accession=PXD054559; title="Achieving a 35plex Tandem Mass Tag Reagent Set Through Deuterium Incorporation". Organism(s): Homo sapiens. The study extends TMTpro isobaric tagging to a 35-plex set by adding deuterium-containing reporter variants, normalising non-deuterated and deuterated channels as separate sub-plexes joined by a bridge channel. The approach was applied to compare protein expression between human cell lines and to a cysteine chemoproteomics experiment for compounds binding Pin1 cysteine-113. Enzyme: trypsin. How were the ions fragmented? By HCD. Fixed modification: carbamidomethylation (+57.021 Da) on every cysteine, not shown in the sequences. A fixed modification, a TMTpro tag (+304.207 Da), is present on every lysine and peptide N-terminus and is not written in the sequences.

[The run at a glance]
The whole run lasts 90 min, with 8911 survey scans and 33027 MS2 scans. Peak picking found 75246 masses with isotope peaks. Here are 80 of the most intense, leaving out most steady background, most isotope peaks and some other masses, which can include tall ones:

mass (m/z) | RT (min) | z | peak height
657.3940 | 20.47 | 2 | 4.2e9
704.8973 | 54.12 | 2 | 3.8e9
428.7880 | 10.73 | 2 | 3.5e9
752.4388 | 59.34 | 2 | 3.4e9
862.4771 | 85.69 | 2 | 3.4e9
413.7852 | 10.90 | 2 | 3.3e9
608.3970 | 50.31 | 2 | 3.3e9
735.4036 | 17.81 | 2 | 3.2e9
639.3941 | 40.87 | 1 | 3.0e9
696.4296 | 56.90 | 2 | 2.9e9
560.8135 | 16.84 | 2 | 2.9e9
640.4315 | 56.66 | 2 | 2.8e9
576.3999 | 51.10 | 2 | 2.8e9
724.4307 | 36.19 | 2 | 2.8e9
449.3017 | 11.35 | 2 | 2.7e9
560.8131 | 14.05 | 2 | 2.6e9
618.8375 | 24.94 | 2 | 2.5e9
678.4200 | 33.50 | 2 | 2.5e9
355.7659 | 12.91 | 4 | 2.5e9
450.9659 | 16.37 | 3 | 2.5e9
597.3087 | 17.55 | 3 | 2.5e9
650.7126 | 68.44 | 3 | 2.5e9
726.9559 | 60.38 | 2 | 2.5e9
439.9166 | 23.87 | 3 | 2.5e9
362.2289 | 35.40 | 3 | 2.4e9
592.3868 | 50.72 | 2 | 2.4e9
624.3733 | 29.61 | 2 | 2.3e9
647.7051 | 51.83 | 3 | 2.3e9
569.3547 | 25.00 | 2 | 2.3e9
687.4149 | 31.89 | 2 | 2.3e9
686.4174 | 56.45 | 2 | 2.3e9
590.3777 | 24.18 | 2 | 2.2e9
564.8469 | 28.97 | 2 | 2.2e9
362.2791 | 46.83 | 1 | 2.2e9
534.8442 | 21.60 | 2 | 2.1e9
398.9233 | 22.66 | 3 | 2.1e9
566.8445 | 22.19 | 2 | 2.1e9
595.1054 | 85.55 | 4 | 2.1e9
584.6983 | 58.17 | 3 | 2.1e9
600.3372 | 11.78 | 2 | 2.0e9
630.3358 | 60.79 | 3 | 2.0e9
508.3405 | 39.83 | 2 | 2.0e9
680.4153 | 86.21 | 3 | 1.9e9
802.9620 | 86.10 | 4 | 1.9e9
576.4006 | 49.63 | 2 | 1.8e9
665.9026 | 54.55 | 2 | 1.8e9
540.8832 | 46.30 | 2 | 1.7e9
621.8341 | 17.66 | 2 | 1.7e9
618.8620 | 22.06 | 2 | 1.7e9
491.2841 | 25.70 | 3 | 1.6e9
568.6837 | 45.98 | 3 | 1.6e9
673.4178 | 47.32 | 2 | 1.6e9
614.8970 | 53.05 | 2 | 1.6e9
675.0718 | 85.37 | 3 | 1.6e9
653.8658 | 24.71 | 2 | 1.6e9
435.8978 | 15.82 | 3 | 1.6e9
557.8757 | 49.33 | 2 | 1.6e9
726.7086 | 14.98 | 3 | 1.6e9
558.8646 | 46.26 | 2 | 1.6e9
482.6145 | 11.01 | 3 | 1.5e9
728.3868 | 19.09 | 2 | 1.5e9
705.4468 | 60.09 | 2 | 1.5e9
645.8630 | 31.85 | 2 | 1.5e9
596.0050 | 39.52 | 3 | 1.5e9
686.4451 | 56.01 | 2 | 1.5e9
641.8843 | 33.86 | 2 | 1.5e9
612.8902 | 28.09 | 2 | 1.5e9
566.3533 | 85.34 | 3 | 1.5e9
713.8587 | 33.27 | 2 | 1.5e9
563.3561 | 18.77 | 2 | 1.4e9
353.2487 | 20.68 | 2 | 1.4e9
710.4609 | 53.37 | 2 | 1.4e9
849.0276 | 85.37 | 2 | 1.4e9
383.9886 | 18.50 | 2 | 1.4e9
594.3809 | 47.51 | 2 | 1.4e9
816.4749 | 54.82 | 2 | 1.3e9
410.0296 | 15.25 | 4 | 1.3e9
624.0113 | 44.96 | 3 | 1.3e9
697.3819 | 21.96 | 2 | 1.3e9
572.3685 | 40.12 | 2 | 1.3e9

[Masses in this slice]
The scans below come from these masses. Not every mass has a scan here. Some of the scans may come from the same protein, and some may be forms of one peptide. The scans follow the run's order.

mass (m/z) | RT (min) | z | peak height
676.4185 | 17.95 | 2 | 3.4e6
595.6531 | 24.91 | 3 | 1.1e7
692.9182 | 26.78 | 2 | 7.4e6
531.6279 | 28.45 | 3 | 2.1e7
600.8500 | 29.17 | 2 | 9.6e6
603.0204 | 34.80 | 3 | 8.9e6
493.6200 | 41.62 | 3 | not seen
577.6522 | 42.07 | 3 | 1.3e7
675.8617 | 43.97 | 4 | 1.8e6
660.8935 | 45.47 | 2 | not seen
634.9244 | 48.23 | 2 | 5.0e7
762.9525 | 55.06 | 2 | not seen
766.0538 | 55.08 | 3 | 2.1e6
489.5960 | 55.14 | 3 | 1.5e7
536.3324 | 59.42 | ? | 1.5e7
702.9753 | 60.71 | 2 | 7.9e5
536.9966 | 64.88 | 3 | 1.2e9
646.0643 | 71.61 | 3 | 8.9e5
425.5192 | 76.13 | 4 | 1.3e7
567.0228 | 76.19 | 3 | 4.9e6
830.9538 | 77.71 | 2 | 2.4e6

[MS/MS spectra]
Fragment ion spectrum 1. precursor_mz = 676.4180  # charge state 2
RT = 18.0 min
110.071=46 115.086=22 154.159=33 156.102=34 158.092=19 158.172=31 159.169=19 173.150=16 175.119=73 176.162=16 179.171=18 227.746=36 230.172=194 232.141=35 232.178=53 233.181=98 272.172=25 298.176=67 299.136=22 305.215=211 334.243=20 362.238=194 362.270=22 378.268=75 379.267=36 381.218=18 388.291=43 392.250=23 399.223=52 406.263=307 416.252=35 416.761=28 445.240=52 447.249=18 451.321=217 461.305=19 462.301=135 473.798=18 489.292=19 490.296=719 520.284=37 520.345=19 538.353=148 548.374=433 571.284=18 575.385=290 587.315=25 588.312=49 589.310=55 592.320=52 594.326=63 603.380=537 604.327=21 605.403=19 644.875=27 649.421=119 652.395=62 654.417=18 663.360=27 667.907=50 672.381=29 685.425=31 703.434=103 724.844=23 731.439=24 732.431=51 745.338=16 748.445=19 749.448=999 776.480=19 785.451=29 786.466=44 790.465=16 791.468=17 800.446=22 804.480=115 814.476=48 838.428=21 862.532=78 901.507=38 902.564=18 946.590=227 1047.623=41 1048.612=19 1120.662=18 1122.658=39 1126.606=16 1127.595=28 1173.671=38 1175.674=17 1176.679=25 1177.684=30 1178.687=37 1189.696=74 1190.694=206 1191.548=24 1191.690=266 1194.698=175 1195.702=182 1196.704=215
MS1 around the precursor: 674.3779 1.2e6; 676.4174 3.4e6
Best match: GQIPNSK - 90%
Source protein: Transcription initiation factor TFIID subunit 11 (TAF11, Q15544)
Fragment matches: 299.136 (internal-PNS), 305.215 (whole tag), 334.243 (a1), 362.238 (b1), 451.321 (y1), 462.301 (a2), 490.296 (b2), 520.345 (y2-H2O), 538.353 (y2), 575.385 (a3), 603.380 (b3), 652.395 (y3), 667.907 (parent-NH3++), 731.439 (y4-H2O), 749.448 (y4), 814.476 (b5), 862.532 (y5), 901.507 (b6)

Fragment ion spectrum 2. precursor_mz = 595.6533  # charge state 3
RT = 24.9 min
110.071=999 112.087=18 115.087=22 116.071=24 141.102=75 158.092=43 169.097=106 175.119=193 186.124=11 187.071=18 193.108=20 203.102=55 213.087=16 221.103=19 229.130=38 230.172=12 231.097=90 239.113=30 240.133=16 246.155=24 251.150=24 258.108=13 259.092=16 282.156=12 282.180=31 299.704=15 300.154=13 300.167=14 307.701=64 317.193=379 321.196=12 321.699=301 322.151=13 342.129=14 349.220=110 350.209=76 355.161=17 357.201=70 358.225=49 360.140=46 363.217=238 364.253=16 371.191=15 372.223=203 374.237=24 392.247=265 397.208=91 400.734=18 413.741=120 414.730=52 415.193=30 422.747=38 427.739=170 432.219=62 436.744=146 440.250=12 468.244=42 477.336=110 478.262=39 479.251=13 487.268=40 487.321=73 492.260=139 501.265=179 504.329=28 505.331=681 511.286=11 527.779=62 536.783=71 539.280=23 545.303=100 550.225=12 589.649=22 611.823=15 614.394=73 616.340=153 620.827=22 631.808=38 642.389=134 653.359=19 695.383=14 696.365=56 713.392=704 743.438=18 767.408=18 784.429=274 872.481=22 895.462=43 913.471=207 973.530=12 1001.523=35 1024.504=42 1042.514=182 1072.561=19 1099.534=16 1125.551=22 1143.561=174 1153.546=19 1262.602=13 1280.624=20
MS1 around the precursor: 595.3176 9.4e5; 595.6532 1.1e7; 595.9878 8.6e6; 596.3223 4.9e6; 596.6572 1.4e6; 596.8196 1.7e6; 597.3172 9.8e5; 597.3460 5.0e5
Best match: SLHTEEAPALDAAR - 99%
Source protein: IQ motif and SEC7 domain-containing protein 1 (IQSEC1, Q6DN90)
Fragment matches: 110.071 (immonium H), 112.087 (immonium R-NH3), 141.102 (internal-AP-CO), 158.092 (y1-NH3), 169.097 (internal-AP), 175.119 (y1), 187.071 (internal-DA), 203.102 (internal-TE-CO), 213.087 (internal-TE-H2O), 221.103 (internal-HT-H2O), 229.130 (y2-NH3), 231.097 (internal-TE), 239.113 (internal-HT), 240.133 (internal-APA), 246.155 (y2), 251.150 (internal-LH), 258.108 (internal-DAA), 259.092 (internal-EE), 282.180 (internal-PAL), 300.154 (internal-ALD), 300.167 (y3-NH3), 317.193 (y3), 321.699 (b3++), 342.129 (internal-TEE-H2O), 357.201 (y7++), 360.140 (internal-TEE), 363.217 (b4-H2O++), 364.253 (a1), 371.191 (internal-ALDA), 372.223 (b4++), 392.247 (b1), 397.208 (internal-PALD), 415.193 (y4-NH3), 427.739 (b5-H2O++), 432.219 (y4), 436.744 (b5++), 468.244 (internal-PALDA), 477.336 (a2), 487.321 (b2-H2O), 492.260 (b6-H2O++), 501.265 (b6++), 505.331 (b2), 527.779 (b7-H2O++), 536.783 (b7++), 539.280 (internal-PALDAA), 545.303 (y5), 589.649 (parent-H2O+++), 611.823 (b9-H2O++), 614.394 (a3), 616.340 (y6), 620.827 (b9++), 631.808 (y12-H2O++), 642.389 (b3), 695.383 (y7-H2O), 696.365 (y7-NH3), 713.392 (y7), 743.438 (b4), 767.408 (y8-NH3), 784.429 (y8), 872.481 (b5), 895.462 (y9-H2O), 913.471 (y9), 973.530 (a6), 1001.523 (b6), 1024.504 (y10-H2O), 1042.514 (y10), 1072.561 (b7), 1125.551 (y11-H2O), 1143.561 (y11), 1262.602 (y12-H2O), 1280.624 (y12)

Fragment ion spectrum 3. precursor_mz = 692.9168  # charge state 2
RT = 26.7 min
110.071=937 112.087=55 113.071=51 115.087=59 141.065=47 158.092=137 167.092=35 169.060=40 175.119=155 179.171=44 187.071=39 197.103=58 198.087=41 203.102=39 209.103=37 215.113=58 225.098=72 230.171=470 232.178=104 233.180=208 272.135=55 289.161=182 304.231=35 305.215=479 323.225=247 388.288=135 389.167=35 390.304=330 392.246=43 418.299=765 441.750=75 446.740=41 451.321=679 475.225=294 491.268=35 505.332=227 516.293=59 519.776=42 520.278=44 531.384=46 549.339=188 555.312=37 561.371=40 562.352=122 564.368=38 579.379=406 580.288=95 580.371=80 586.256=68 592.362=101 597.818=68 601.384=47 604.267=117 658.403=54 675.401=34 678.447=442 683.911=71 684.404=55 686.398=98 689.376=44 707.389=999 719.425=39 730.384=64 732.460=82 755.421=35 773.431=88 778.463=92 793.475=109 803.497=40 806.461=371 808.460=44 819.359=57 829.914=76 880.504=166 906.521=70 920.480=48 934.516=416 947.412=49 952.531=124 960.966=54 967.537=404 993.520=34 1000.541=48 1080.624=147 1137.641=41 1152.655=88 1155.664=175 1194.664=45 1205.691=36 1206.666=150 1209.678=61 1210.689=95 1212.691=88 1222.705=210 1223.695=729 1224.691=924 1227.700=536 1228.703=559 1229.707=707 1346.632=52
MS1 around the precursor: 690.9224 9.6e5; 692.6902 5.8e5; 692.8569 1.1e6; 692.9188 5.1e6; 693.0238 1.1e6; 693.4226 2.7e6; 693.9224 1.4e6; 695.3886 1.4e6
Best match: LSSDVQK - 99%
Source protein: Microtubule-actin cross-linking factor 1, isoforms 6/7 (MACF1, O94854) (or a close relative)
Fragment matches: 305.215 (whole tag), 389.167 (internal-SSDV), 390.304 (a1), 418.299 (b1), 451.321 (y1), 505.332 (b2), 561.371 (y2-H2O), 562.352 (y2-NH3), 564.368 (a3), 579.379 (y2), 592.362 (b3), 678.447 (y3), 683.911 (parent-H2O++), 684.404 (parent-NH3++), 689.376 (b4-H2O), 707.389 (b4), 778.463 (a5), 793.475 (y4), 806.461 (b5), 880.504 (y5), 906.521 (a6), 934.516 (b6), 967.537 (y6)

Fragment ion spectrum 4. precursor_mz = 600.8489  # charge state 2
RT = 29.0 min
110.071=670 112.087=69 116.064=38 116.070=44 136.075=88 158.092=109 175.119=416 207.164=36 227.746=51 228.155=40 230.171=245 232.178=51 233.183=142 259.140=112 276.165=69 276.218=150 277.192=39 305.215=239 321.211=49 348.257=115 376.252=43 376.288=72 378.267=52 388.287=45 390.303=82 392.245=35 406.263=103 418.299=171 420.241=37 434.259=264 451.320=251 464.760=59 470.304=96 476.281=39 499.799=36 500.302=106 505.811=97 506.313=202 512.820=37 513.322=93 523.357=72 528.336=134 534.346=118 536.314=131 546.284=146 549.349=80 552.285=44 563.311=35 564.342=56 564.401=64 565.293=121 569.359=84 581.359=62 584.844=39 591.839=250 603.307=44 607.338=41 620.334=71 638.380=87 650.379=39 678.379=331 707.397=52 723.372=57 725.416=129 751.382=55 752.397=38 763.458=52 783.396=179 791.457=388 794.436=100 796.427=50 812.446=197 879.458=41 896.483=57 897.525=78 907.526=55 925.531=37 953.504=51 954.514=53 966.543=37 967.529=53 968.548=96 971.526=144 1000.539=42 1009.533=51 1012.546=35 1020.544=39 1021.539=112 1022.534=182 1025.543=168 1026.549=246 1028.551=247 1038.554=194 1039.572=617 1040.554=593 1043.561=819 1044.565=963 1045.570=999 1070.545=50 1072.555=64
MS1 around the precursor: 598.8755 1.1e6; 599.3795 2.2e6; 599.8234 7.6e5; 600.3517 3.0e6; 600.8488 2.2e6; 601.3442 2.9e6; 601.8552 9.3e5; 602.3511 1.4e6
Best match: LYGSSLTR - 99%
Source protein: Terminal uridylyltransferase 4 (TUT4, Q5TAX3)
Fragment matches: 112.087 (immonium R-NH3), 136.075 (immonium Y), 158.092 (y1-NH3), 175.119 (y1), 259.140 (y2-NH3), 276.165 (y2), 305.215 (whole tag), 390.303 (a1), 418.299 (b1), 476.281 (y4), 546.284 (y5-NH3), 563.311 (y5), 581.359 (b2), 591.839 (parent-H2O++), 603.307 (y6-NH3), 620.334 (y6), 638.380 (b3), 707.397 (b4-H2O), 725.416 (b4), 783.396 (y7), 794.436 (b5-H2O), 812.446 (b5), 907.526 (b6-H2O), 925.531 (b6)

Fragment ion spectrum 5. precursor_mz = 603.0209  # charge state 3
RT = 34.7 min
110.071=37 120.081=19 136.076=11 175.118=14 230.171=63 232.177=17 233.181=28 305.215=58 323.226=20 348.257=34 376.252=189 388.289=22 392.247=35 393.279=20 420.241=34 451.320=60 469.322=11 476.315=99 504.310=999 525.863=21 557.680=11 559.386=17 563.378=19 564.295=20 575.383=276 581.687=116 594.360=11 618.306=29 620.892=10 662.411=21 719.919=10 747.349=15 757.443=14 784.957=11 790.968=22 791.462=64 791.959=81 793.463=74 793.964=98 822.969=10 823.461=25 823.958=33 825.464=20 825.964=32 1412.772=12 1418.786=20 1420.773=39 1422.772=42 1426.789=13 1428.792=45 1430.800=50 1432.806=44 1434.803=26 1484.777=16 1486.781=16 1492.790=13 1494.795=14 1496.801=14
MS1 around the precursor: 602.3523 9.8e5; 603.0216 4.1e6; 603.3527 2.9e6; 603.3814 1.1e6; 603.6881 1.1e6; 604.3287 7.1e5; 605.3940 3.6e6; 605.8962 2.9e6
Best match: DM[Oxidation]DELKK - 90%
Source protein: Sodium/potassium-transporting ATPase subunit alpha-1 (ATP1A1, P05023)
Fragment matches: 305.215 (whole tag), 392.247 (a1), 420.241 (b1), 451.320 (y1), 563.378 (y4++), 581.687 (parent-CH4SO+++), 618.306 (b3-CH4SO), 620.892 (y5++), 747.349 (b4-CH4SO)

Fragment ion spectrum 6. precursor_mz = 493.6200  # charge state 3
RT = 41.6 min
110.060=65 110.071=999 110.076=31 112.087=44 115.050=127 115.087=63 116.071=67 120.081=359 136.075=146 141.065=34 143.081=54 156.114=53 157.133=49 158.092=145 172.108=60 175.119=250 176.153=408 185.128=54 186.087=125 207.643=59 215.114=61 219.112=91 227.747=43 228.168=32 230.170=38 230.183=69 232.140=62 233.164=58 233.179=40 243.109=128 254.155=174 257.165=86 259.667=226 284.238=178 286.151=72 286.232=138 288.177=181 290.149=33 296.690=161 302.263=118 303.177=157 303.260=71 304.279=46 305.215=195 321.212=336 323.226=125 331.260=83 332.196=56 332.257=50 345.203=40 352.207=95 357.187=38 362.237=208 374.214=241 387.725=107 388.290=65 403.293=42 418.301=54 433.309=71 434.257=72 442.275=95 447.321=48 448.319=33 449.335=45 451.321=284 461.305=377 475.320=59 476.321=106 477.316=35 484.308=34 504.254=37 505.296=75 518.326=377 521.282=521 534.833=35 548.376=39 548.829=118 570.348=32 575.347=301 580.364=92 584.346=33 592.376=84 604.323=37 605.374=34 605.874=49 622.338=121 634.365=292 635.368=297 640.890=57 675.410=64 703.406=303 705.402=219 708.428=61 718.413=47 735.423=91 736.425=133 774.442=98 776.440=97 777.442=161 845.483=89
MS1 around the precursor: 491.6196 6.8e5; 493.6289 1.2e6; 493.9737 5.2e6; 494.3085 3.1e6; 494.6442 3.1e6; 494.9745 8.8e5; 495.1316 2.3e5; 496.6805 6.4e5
Best match: GVGGQAALFAAGR - 99%
Source protein: SCRIB overlapping open reading frame protein (SCRIB, C0HLS1)
Fragment matches: 112.087 (immonium R-NH3), 120.081 (immonium F), 158.092 (y1-NH3), 175.119 (y1), 215.114 (y2-NH3), 232.140 (y2), 243.109 (internal-GGQ), 286.151 (y3-NH3), 290.149 (internal-FAA), 303.177 (y3), 305.215 (whole tag), 332.196 (internal-ALF), 357.187 (y4-NH3), 362.237 (b1), 374.214 (y4), 433.309 (a2), 461.305 (b2), 504.254 (y5-NH3), 518.326 (b3), 521.282 (y5), 575.347 (b4), 634.365 (y6), 675.410 (a5), 703.406 (b5), 705.402 (y7), 774.442 (b6), 776.440 (y8), 845.483 (b7)

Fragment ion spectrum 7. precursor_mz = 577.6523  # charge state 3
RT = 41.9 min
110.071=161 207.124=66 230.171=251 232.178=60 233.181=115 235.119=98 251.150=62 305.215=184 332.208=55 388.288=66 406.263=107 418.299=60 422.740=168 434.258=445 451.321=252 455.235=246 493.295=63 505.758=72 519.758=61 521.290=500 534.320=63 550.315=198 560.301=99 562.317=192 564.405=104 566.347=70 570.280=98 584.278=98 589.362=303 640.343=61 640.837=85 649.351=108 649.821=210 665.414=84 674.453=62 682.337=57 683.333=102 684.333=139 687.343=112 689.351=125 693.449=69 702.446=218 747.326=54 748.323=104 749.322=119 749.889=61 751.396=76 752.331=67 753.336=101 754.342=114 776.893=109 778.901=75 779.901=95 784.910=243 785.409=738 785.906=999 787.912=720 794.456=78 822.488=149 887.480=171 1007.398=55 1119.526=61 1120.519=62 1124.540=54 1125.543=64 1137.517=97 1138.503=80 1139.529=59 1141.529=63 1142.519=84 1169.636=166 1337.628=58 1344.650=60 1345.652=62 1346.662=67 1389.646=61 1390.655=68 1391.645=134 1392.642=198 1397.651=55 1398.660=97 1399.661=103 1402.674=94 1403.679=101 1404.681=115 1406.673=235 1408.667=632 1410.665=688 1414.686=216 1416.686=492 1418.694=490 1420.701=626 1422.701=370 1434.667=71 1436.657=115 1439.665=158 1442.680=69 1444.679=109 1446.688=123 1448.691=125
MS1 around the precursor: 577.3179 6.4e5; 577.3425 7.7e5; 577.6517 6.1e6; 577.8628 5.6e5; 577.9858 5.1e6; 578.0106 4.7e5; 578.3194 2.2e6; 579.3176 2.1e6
Best match: EQPLDEELK plus a sodium ion in place of a proton (+21.982 Da), site not determined - 40%
Source protein: Sodium/potassium-transporting ATPase subunit alpha-1 (ATP1A1, P05023), if the peptide is right
Fragment matches: 305.215 (whole tag), 406.263 (a1), 422.740 (y4++), 434.258 (b1), 451.321 (y1), 534.320 (a2), 562.317 (b2), 564.405 (y2), 640.343 (y8-H2O++), 640.837 (y8-NH3++), 649.351 (y8++), 693.449 (y3), 887.480 (b5), 1169.636 (y7)

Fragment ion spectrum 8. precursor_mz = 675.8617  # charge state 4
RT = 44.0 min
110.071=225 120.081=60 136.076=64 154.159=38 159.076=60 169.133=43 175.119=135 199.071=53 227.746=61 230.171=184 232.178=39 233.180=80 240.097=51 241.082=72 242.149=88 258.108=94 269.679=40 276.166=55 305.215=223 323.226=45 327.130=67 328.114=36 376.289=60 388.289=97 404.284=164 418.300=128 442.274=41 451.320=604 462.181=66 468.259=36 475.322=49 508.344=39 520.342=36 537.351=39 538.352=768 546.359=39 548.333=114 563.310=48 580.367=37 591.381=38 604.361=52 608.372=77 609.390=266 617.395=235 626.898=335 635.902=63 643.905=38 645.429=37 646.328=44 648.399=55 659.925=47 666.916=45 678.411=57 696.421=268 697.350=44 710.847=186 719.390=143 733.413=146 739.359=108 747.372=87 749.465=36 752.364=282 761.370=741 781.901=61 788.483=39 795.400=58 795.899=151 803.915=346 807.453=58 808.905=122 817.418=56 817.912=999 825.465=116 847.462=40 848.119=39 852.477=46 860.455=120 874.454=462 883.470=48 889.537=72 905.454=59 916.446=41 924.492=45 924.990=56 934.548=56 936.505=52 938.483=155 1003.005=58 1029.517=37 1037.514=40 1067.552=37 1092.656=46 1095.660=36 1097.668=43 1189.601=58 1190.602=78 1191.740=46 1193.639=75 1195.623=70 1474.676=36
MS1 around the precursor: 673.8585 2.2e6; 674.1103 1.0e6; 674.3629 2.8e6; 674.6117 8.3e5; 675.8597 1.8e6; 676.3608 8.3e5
Best match: VAEDGETREETLLQESASK - 99%
Source protein: Protein bicaudal D homolog 1 (BICD1, Q96G01)
Fragment matches: 159.076 (internal-SA), 240.097 (internal-QE-H2O), 242.149 (internal-LQ), 258.108 (internal-QE), 269.679 (y2++), 305.215 (whole tag), 376.289 (a1), 404.284 (b1), 451.320 (y1), 468.259 (y6-H2O++), 475.322 (b2), 520.342 (y2-H2O), 538.352 (y2), 591.381 (y3-H2O), 604.361 (b3), 609.390 (y3), 646.328 (b9++), 678.411 (y4-H2O), 696.421 (y4), 710.847 (b10++), 719.390 (b4), 752.364 (b11-H2O++), 761.370 (b11++), 807.453 (y5-H2O), 808.905 (b12-H2O++), 817.912 (b12++), 825.465 (y5), 874.454 (b13++), 905.454 (b6), 938.483 (b14++), 1003.005 (b15++), 1037.514 (b16-H2O++)

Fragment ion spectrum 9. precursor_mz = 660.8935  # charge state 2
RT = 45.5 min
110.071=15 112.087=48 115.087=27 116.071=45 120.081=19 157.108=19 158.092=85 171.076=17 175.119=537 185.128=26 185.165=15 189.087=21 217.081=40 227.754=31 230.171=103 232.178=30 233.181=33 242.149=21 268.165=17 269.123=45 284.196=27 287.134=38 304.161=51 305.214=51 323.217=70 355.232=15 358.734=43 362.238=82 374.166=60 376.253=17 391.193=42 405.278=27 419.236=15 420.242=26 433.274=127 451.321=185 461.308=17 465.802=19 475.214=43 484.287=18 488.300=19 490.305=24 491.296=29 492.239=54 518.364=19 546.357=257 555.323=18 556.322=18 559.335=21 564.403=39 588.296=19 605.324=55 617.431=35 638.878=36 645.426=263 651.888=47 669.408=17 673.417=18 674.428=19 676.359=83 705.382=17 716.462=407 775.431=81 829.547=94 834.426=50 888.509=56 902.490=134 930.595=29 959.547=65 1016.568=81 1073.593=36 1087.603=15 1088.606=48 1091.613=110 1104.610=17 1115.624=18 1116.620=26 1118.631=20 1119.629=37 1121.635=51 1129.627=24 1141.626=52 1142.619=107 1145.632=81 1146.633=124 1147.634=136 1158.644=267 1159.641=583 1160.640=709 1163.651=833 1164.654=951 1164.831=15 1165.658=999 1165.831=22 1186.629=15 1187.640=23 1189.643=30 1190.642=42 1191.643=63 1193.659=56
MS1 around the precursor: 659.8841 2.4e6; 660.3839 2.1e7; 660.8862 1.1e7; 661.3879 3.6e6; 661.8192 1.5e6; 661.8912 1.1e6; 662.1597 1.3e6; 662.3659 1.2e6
Best match: GALVALTSER - 99%
Source protein: Zinc finger and SCAN domain-containing protein 25 (ZSCAN25, Q6NSZ9)
Fragment matches: 112.087 (immonium R-NH3), 157.108 (y1-H2O), 158.092 (y1-NH3), 175.119 (y1), 284.196 (internal-ALV), 287.134 (y2-NH3), 304.161 (y2), 305.214 (whole tag), 355.232 (internal-ALVA), 362.238 (b1), 374.166 (y3-NH3), 391.193 (y3), 405.278 (a2), 433.274 (b2), 475.214 (y4-NH3), 492.239 (y4), 518.364 (a3), 546.357 (b3), 588.296 (y5-NH3), 605.324 (y5), 617.431 (a4), 645.426 (b4), 651.888 (parent-H2O++), 676.359 (y6), 716.462 (b5), 775.431 (y7), 829.547 (b6), 888.509 (y8), 930.595 (b7), 959.547 (y9)

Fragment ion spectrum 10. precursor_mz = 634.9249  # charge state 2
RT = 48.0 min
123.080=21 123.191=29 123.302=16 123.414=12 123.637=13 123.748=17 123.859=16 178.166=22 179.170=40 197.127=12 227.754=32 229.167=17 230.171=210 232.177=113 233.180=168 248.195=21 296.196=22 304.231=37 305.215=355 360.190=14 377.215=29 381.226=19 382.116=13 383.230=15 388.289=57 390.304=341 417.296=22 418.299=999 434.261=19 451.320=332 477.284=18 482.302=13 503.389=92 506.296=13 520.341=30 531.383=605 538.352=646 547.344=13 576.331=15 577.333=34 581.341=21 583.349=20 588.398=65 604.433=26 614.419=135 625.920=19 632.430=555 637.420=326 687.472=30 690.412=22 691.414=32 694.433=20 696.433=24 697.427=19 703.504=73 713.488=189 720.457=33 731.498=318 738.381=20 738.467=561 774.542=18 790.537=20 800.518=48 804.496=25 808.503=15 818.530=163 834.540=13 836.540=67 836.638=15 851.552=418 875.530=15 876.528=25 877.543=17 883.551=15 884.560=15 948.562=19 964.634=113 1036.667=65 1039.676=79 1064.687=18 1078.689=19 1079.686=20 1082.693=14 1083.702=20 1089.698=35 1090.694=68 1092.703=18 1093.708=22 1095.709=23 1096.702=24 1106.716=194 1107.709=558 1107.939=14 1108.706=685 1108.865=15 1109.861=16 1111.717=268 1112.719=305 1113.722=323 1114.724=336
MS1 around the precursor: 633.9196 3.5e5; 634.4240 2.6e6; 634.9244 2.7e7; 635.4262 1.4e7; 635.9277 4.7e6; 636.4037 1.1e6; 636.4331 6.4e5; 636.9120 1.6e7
Best match: no confident match

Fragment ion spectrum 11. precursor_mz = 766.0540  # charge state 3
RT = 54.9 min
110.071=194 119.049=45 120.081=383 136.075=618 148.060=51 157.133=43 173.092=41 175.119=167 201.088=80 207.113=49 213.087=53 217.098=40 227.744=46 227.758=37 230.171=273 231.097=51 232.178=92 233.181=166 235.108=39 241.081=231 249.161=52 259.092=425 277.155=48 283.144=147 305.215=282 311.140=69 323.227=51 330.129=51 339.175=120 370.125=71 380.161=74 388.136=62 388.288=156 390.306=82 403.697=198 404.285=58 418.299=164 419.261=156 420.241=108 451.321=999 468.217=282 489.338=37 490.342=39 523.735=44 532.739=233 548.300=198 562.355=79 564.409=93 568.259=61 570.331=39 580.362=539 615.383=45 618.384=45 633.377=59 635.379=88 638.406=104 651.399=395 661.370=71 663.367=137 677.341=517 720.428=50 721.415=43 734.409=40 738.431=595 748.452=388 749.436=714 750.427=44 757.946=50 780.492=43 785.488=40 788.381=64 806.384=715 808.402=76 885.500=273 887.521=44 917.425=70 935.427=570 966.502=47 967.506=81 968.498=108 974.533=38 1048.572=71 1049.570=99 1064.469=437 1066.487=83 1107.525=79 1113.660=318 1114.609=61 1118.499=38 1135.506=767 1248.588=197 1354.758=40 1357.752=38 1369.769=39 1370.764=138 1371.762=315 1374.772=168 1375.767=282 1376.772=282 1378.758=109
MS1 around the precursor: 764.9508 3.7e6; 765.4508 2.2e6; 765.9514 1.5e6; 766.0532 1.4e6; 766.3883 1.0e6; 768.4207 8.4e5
Best match: NEEEEEAIYFSAEK - 99%
Source protein: Stromal interaction molecule 2 (STIM2, Q9P246)
Fragment matches: 120.081 (immonium F), 136.075 (immonium Y), 173.092 (internal-EA-CO), 201.088 (internal-EA), 207.113 (internal-FS-CO), 217.098 (internal-FS-H2O), 231.097 (internal-EE-CO), 235.108 (internal-FS), 241.081 (internal-EE-H2O), 249.161 (internal-IY-CO), 259.092 (internal-EE), 277.155 (internal-IY), 283.144 (internal-YF-CO), 305.215 (whole tag), 311.140 (internal-YF), 330.129 (internal-EEA), 370.125 (internal-EEE-H2O), 388.136 (internal-EEE), 419.261 (b1), 451.321 (y1), 548.300 (b2), 562.355 (y2-H2O), 580.362 (y2), 651.399 (y3), 677.341 (b3), 720.428 (y4-H2O), 738.431 (y4), 788.381 (b4-H2O), 806.384 (b4), 885.500 (y5), 917.425 (b5-H2O), 935.427 (b5), 1048.572 (y6), 1064.469 (b6), 1135.506 (b7), 1248.588 (b8)

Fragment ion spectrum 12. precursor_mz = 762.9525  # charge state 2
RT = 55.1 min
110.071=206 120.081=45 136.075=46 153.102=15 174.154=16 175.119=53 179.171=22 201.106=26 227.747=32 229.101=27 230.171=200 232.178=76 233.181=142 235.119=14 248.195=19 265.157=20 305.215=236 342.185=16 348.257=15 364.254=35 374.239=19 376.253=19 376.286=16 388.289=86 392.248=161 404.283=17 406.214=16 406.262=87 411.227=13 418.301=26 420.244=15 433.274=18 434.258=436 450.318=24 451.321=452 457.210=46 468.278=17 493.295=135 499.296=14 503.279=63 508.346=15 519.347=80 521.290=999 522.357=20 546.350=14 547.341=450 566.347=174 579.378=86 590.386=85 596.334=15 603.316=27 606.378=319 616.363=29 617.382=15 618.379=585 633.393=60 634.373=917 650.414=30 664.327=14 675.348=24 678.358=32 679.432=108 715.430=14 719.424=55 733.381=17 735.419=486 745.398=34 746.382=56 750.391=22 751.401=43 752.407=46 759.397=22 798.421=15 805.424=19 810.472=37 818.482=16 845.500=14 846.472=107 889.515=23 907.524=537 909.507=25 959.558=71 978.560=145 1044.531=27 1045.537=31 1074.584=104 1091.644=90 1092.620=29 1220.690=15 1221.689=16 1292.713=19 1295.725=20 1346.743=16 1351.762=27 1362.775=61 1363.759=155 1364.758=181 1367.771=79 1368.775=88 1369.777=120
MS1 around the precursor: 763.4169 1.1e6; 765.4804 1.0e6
Best match: ELAPMIDK - 99%
Source protein: Protein bicaudal D homolog 1 (BICD1, Q96G01)
Fragment matches: 305.215 (whole tag), 342.185 (internal-PMI), 406.262 (a1), 434.258 (b1), 451.321 (y1), 457.210 (internal-PMID), 519.347 (a2), 547.341 (b2), 566.347 (y2), 590.386 (a3), 618.379 (b3), 679.432 (y3), 715.430 (b4), 810.472 (y4), 818.482 (a5), 846.472 (b5), 889.515 (y5-H2O), 907.524 (y5), 959.558 (b6), 978.560 (y6), 1074.584 (b7), 1091.644 (y7)

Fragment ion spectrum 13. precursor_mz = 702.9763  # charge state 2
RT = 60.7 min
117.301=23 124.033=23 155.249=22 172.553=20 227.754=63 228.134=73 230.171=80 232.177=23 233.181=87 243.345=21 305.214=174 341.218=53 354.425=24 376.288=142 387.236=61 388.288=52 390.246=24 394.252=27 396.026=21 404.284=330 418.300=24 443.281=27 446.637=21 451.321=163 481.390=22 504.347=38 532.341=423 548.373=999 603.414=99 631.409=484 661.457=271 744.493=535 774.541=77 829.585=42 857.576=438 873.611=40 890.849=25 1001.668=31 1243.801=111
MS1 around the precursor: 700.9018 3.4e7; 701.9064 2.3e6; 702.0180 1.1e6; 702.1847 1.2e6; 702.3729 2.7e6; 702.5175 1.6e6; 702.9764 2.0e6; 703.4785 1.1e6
Best match: VQVILPK - 99%
Source protein: Glia-derived nexin (SERPINE2, P07093)
Fragment matches: 228.134 (internal-QV), 305.214 (whole tag), 341.218 (internal-QVI), 376.288 (a1), 404.284 (b1), 451.321 (y1), 504.347 (a2), 532.341 (b2), 548.373 (y2), 603.414 (a3), 631.409 (b3), 661.457 (y3), 744.493 (b4), 774.541 (y4), 829.585 (a5), 857.576 (b5), 873.611 (y5), 1001.668 (y6)

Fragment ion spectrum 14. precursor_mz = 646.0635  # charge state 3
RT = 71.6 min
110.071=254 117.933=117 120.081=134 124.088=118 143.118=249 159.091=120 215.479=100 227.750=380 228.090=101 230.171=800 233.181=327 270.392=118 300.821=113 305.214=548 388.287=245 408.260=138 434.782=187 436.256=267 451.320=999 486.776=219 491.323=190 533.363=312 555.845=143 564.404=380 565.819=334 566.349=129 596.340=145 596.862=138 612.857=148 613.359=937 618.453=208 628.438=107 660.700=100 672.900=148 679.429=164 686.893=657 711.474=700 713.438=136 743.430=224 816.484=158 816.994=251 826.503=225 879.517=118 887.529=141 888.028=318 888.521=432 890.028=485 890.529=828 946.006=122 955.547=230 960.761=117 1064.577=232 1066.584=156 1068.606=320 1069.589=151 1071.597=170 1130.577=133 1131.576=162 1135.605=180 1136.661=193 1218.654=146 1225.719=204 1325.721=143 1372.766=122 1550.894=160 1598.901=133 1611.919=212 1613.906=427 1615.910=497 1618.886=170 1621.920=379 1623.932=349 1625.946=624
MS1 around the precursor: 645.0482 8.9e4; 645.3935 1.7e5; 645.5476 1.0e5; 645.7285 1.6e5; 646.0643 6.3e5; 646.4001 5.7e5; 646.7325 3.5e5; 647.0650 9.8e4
Best match: MKLEDFIK - 99%
Source protein: IQ motif and SEC7 domain-containing protein 1 (IQSEC1, Q6DN90)
Fragment matches: 120.081 (immonium F), 305.214 (whole tag), 408.260 (a1), 434.782 (b2++), 436.256 (b1), 451.320 (y1), 491.323 (b3++), 555.845 (b4++), 564.404 (y2), 613.359 (b5++), 686.893 (b6++), 711.474 (y3), 743.430 (b7++), 826.503 (y4), 955.547 (y5), 1225.719 (b5), 1372.766 (b6)

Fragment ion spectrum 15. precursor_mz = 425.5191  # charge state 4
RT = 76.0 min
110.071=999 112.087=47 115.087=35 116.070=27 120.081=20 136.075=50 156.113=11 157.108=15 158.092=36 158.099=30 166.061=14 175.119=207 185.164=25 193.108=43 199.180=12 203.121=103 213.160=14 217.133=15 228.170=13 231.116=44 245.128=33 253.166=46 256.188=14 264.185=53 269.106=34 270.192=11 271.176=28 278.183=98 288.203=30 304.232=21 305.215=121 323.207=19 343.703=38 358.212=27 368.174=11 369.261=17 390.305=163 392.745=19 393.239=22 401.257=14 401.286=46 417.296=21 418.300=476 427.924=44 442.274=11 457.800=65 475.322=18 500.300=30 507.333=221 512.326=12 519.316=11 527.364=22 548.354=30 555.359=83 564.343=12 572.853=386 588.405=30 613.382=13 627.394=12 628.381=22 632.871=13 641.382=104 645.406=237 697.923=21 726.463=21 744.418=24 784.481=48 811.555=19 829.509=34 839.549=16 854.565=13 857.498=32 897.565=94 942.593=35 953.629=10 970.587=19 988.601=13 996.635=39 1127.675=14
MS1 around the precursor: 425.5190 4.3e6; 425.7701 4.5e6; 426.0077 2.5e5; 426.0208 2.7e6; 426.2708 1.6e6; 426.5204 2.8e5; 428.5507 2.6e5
Best match: LHMVLRPFLLR - 99%
Source protein: SWI/SNF-related matrix-associated actin-dependent regulator of chromatin subfamily A member 5 (SMARCA5, O60264)
Fragment matches: 110.071 (immonium H), 112.087 (immonium R-NH3), 120.081 (immonium F), 157.108 (y1-H2O), 158.092 (y1-NH3), 175.119 (y1), 185.164 (internal-VL-CO), 203.121 (internal-MV-CO), 213.160 (internal-VL), 217.133 (internal-PF-CO), 231.116 (internal-MV), 245.128 (internal-PF), 269.106 (internal-HM), 270.192 (y2-H2O), 271.176 (y2-NH3), 278.183 (b2++), 288.203 (y2), 305.215 (whole tag), 323.207 (y5++), 343.703 (b3++), 358.212 (internal-PFL), 368.174 (internal-HMV), 369.261 (internal-VLR), 390.305 (a1), 392.745 (y6-NH3++), 393.239 (b4++), 401.257 (y6++), 401.286 (y3), 418.300 (b1), 427.924 (y10+++), 457.800 (y7++), 500.300 (internal-MVLR), 507.333 (y8++), 519.316 (b6-NH3++), 527.364 (a2), 548.354 (y4), 555.359 (b2), 564.343 (y9-NH3++), 572.853 (y9++), 628.381 (y5-NH3), 632.871 (y10-NH3++), 641.382 (y10++), 645.406 (y5), 697.923 (b9-NH3++), 784.481 (y6-NH3), 897.565 (y7-NH3), 996.635 (y8-NH3), 1127.675 (y9-NH3)

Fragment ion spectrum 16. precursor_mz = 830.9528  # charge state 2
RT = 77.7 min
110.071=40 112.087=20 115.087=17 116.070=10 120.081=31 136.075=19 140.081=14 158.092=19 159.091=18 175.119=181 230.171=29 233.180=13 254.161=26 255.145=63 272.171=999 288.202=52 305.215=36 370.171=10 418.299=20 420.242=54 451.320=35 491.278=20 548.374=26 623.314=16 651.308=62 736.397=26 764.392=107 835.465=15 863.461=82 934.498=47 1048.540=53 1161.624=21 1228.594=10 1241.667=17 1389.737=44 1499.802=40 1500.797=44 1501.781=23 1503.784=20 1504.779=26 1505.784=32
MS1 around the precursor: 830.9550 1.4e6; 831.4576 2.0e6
Best match: DACLVANILDPR - 99%
Source protein: Vacuolar protein sorting-associated protein 53 homolog (VPS53, Q5VIR6)
Fragment matches: 112.087 (immonium R-NH3), 158.092 (y1-NH3), 175.119 (y1), 254.161 (y2-H2O), 255.145 (y2-NH3), 272.171 (y2), 305.215 (whole tag), 370.171 (y3-NH3), 420.242 (b1), 491.278 (b2), 623.314 (a3), 651.308 (b3), 736.397 (a4), 764.392 (b4), 835.465 (a5), 863.461 (b5), 934.498 (b6), 1048.540 (b7), 1161.624 (b8), 1241.667 (y11), 1389.737 (b10)

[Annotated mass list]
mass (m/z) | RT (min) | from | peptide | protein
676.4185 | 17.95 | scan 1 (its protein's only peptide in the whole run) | GQIPNSK | TAF11 (rests on one peptide)
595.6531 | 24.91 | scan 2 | SLHTEEAPALDAAR | IQSEC1
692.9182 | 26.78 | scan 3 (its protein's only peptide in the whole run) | LSSDVQK | MACF1 (or a close relative) (rests on one peptide)
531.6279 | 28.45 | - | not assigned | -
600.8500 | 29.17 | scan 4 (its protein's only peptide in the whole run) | LYGSSLTR | TUT4 (rests on one peptide)
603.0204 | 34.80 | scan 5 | DM[Oxidation]DELKK | ATP1A1
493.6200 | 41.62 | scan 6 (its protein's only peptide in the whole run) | GVGGQAALFAAGR | SCRIB (rests on one peptide)
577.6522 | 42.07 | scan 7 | EQPLDEELK, carrying a sodium ion in place of a proton (+21.982 Da) at an undetermined site (only a guess) | ATP1A1, if the peptide is right
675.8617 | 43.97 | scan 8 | VAEDGETREETLLQESASK | BICD1
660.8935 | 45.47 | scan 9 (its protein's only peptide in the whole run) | GALVALTSER | ZSCAN25 (rests on one peptide)
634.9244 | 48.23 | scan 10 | not assigned | -
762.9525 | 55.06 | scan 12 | ELAPMIDK | BICD1
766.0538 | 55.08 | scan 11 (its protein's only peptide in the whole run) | NEEEEEAIYFSAEK | STIM2 (rests on one peptide)
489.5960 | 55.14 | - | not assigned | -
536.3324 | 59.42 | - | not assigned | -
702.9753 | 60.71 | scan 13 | VQVILPK | SERPINE2
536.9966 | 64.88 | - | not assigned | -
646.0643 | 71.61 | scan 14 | MKLEDFIK | IQSEC1
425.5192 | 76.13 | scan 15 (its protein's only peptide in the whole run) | LHMVLRPFLLR | SMARCA5 (rests on one peptide)
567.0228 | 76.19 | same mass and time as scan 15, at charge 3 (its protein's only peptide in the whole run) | LHMVLRPFLLR | SMARCA5 (rests on one peptide)
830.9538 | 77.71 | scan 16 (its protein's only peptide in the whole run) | DACLVANILDPR | VPS53 (rests on one peptide)

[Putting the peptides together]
- Scans 2 and 14: 2 peptides of IQ motif and SEC7 domain-containing protein 1 (IQSEC1, Q6DN90). These scans cover residues 262-275 and 677-684 of its 963 residues.
- Scans 8 and 12: 2 peptides of Protein bicaudal D homolog 1 (BICD1, Q96G01). These scans cover residues 83-101 and 658-665 of its 975 residues.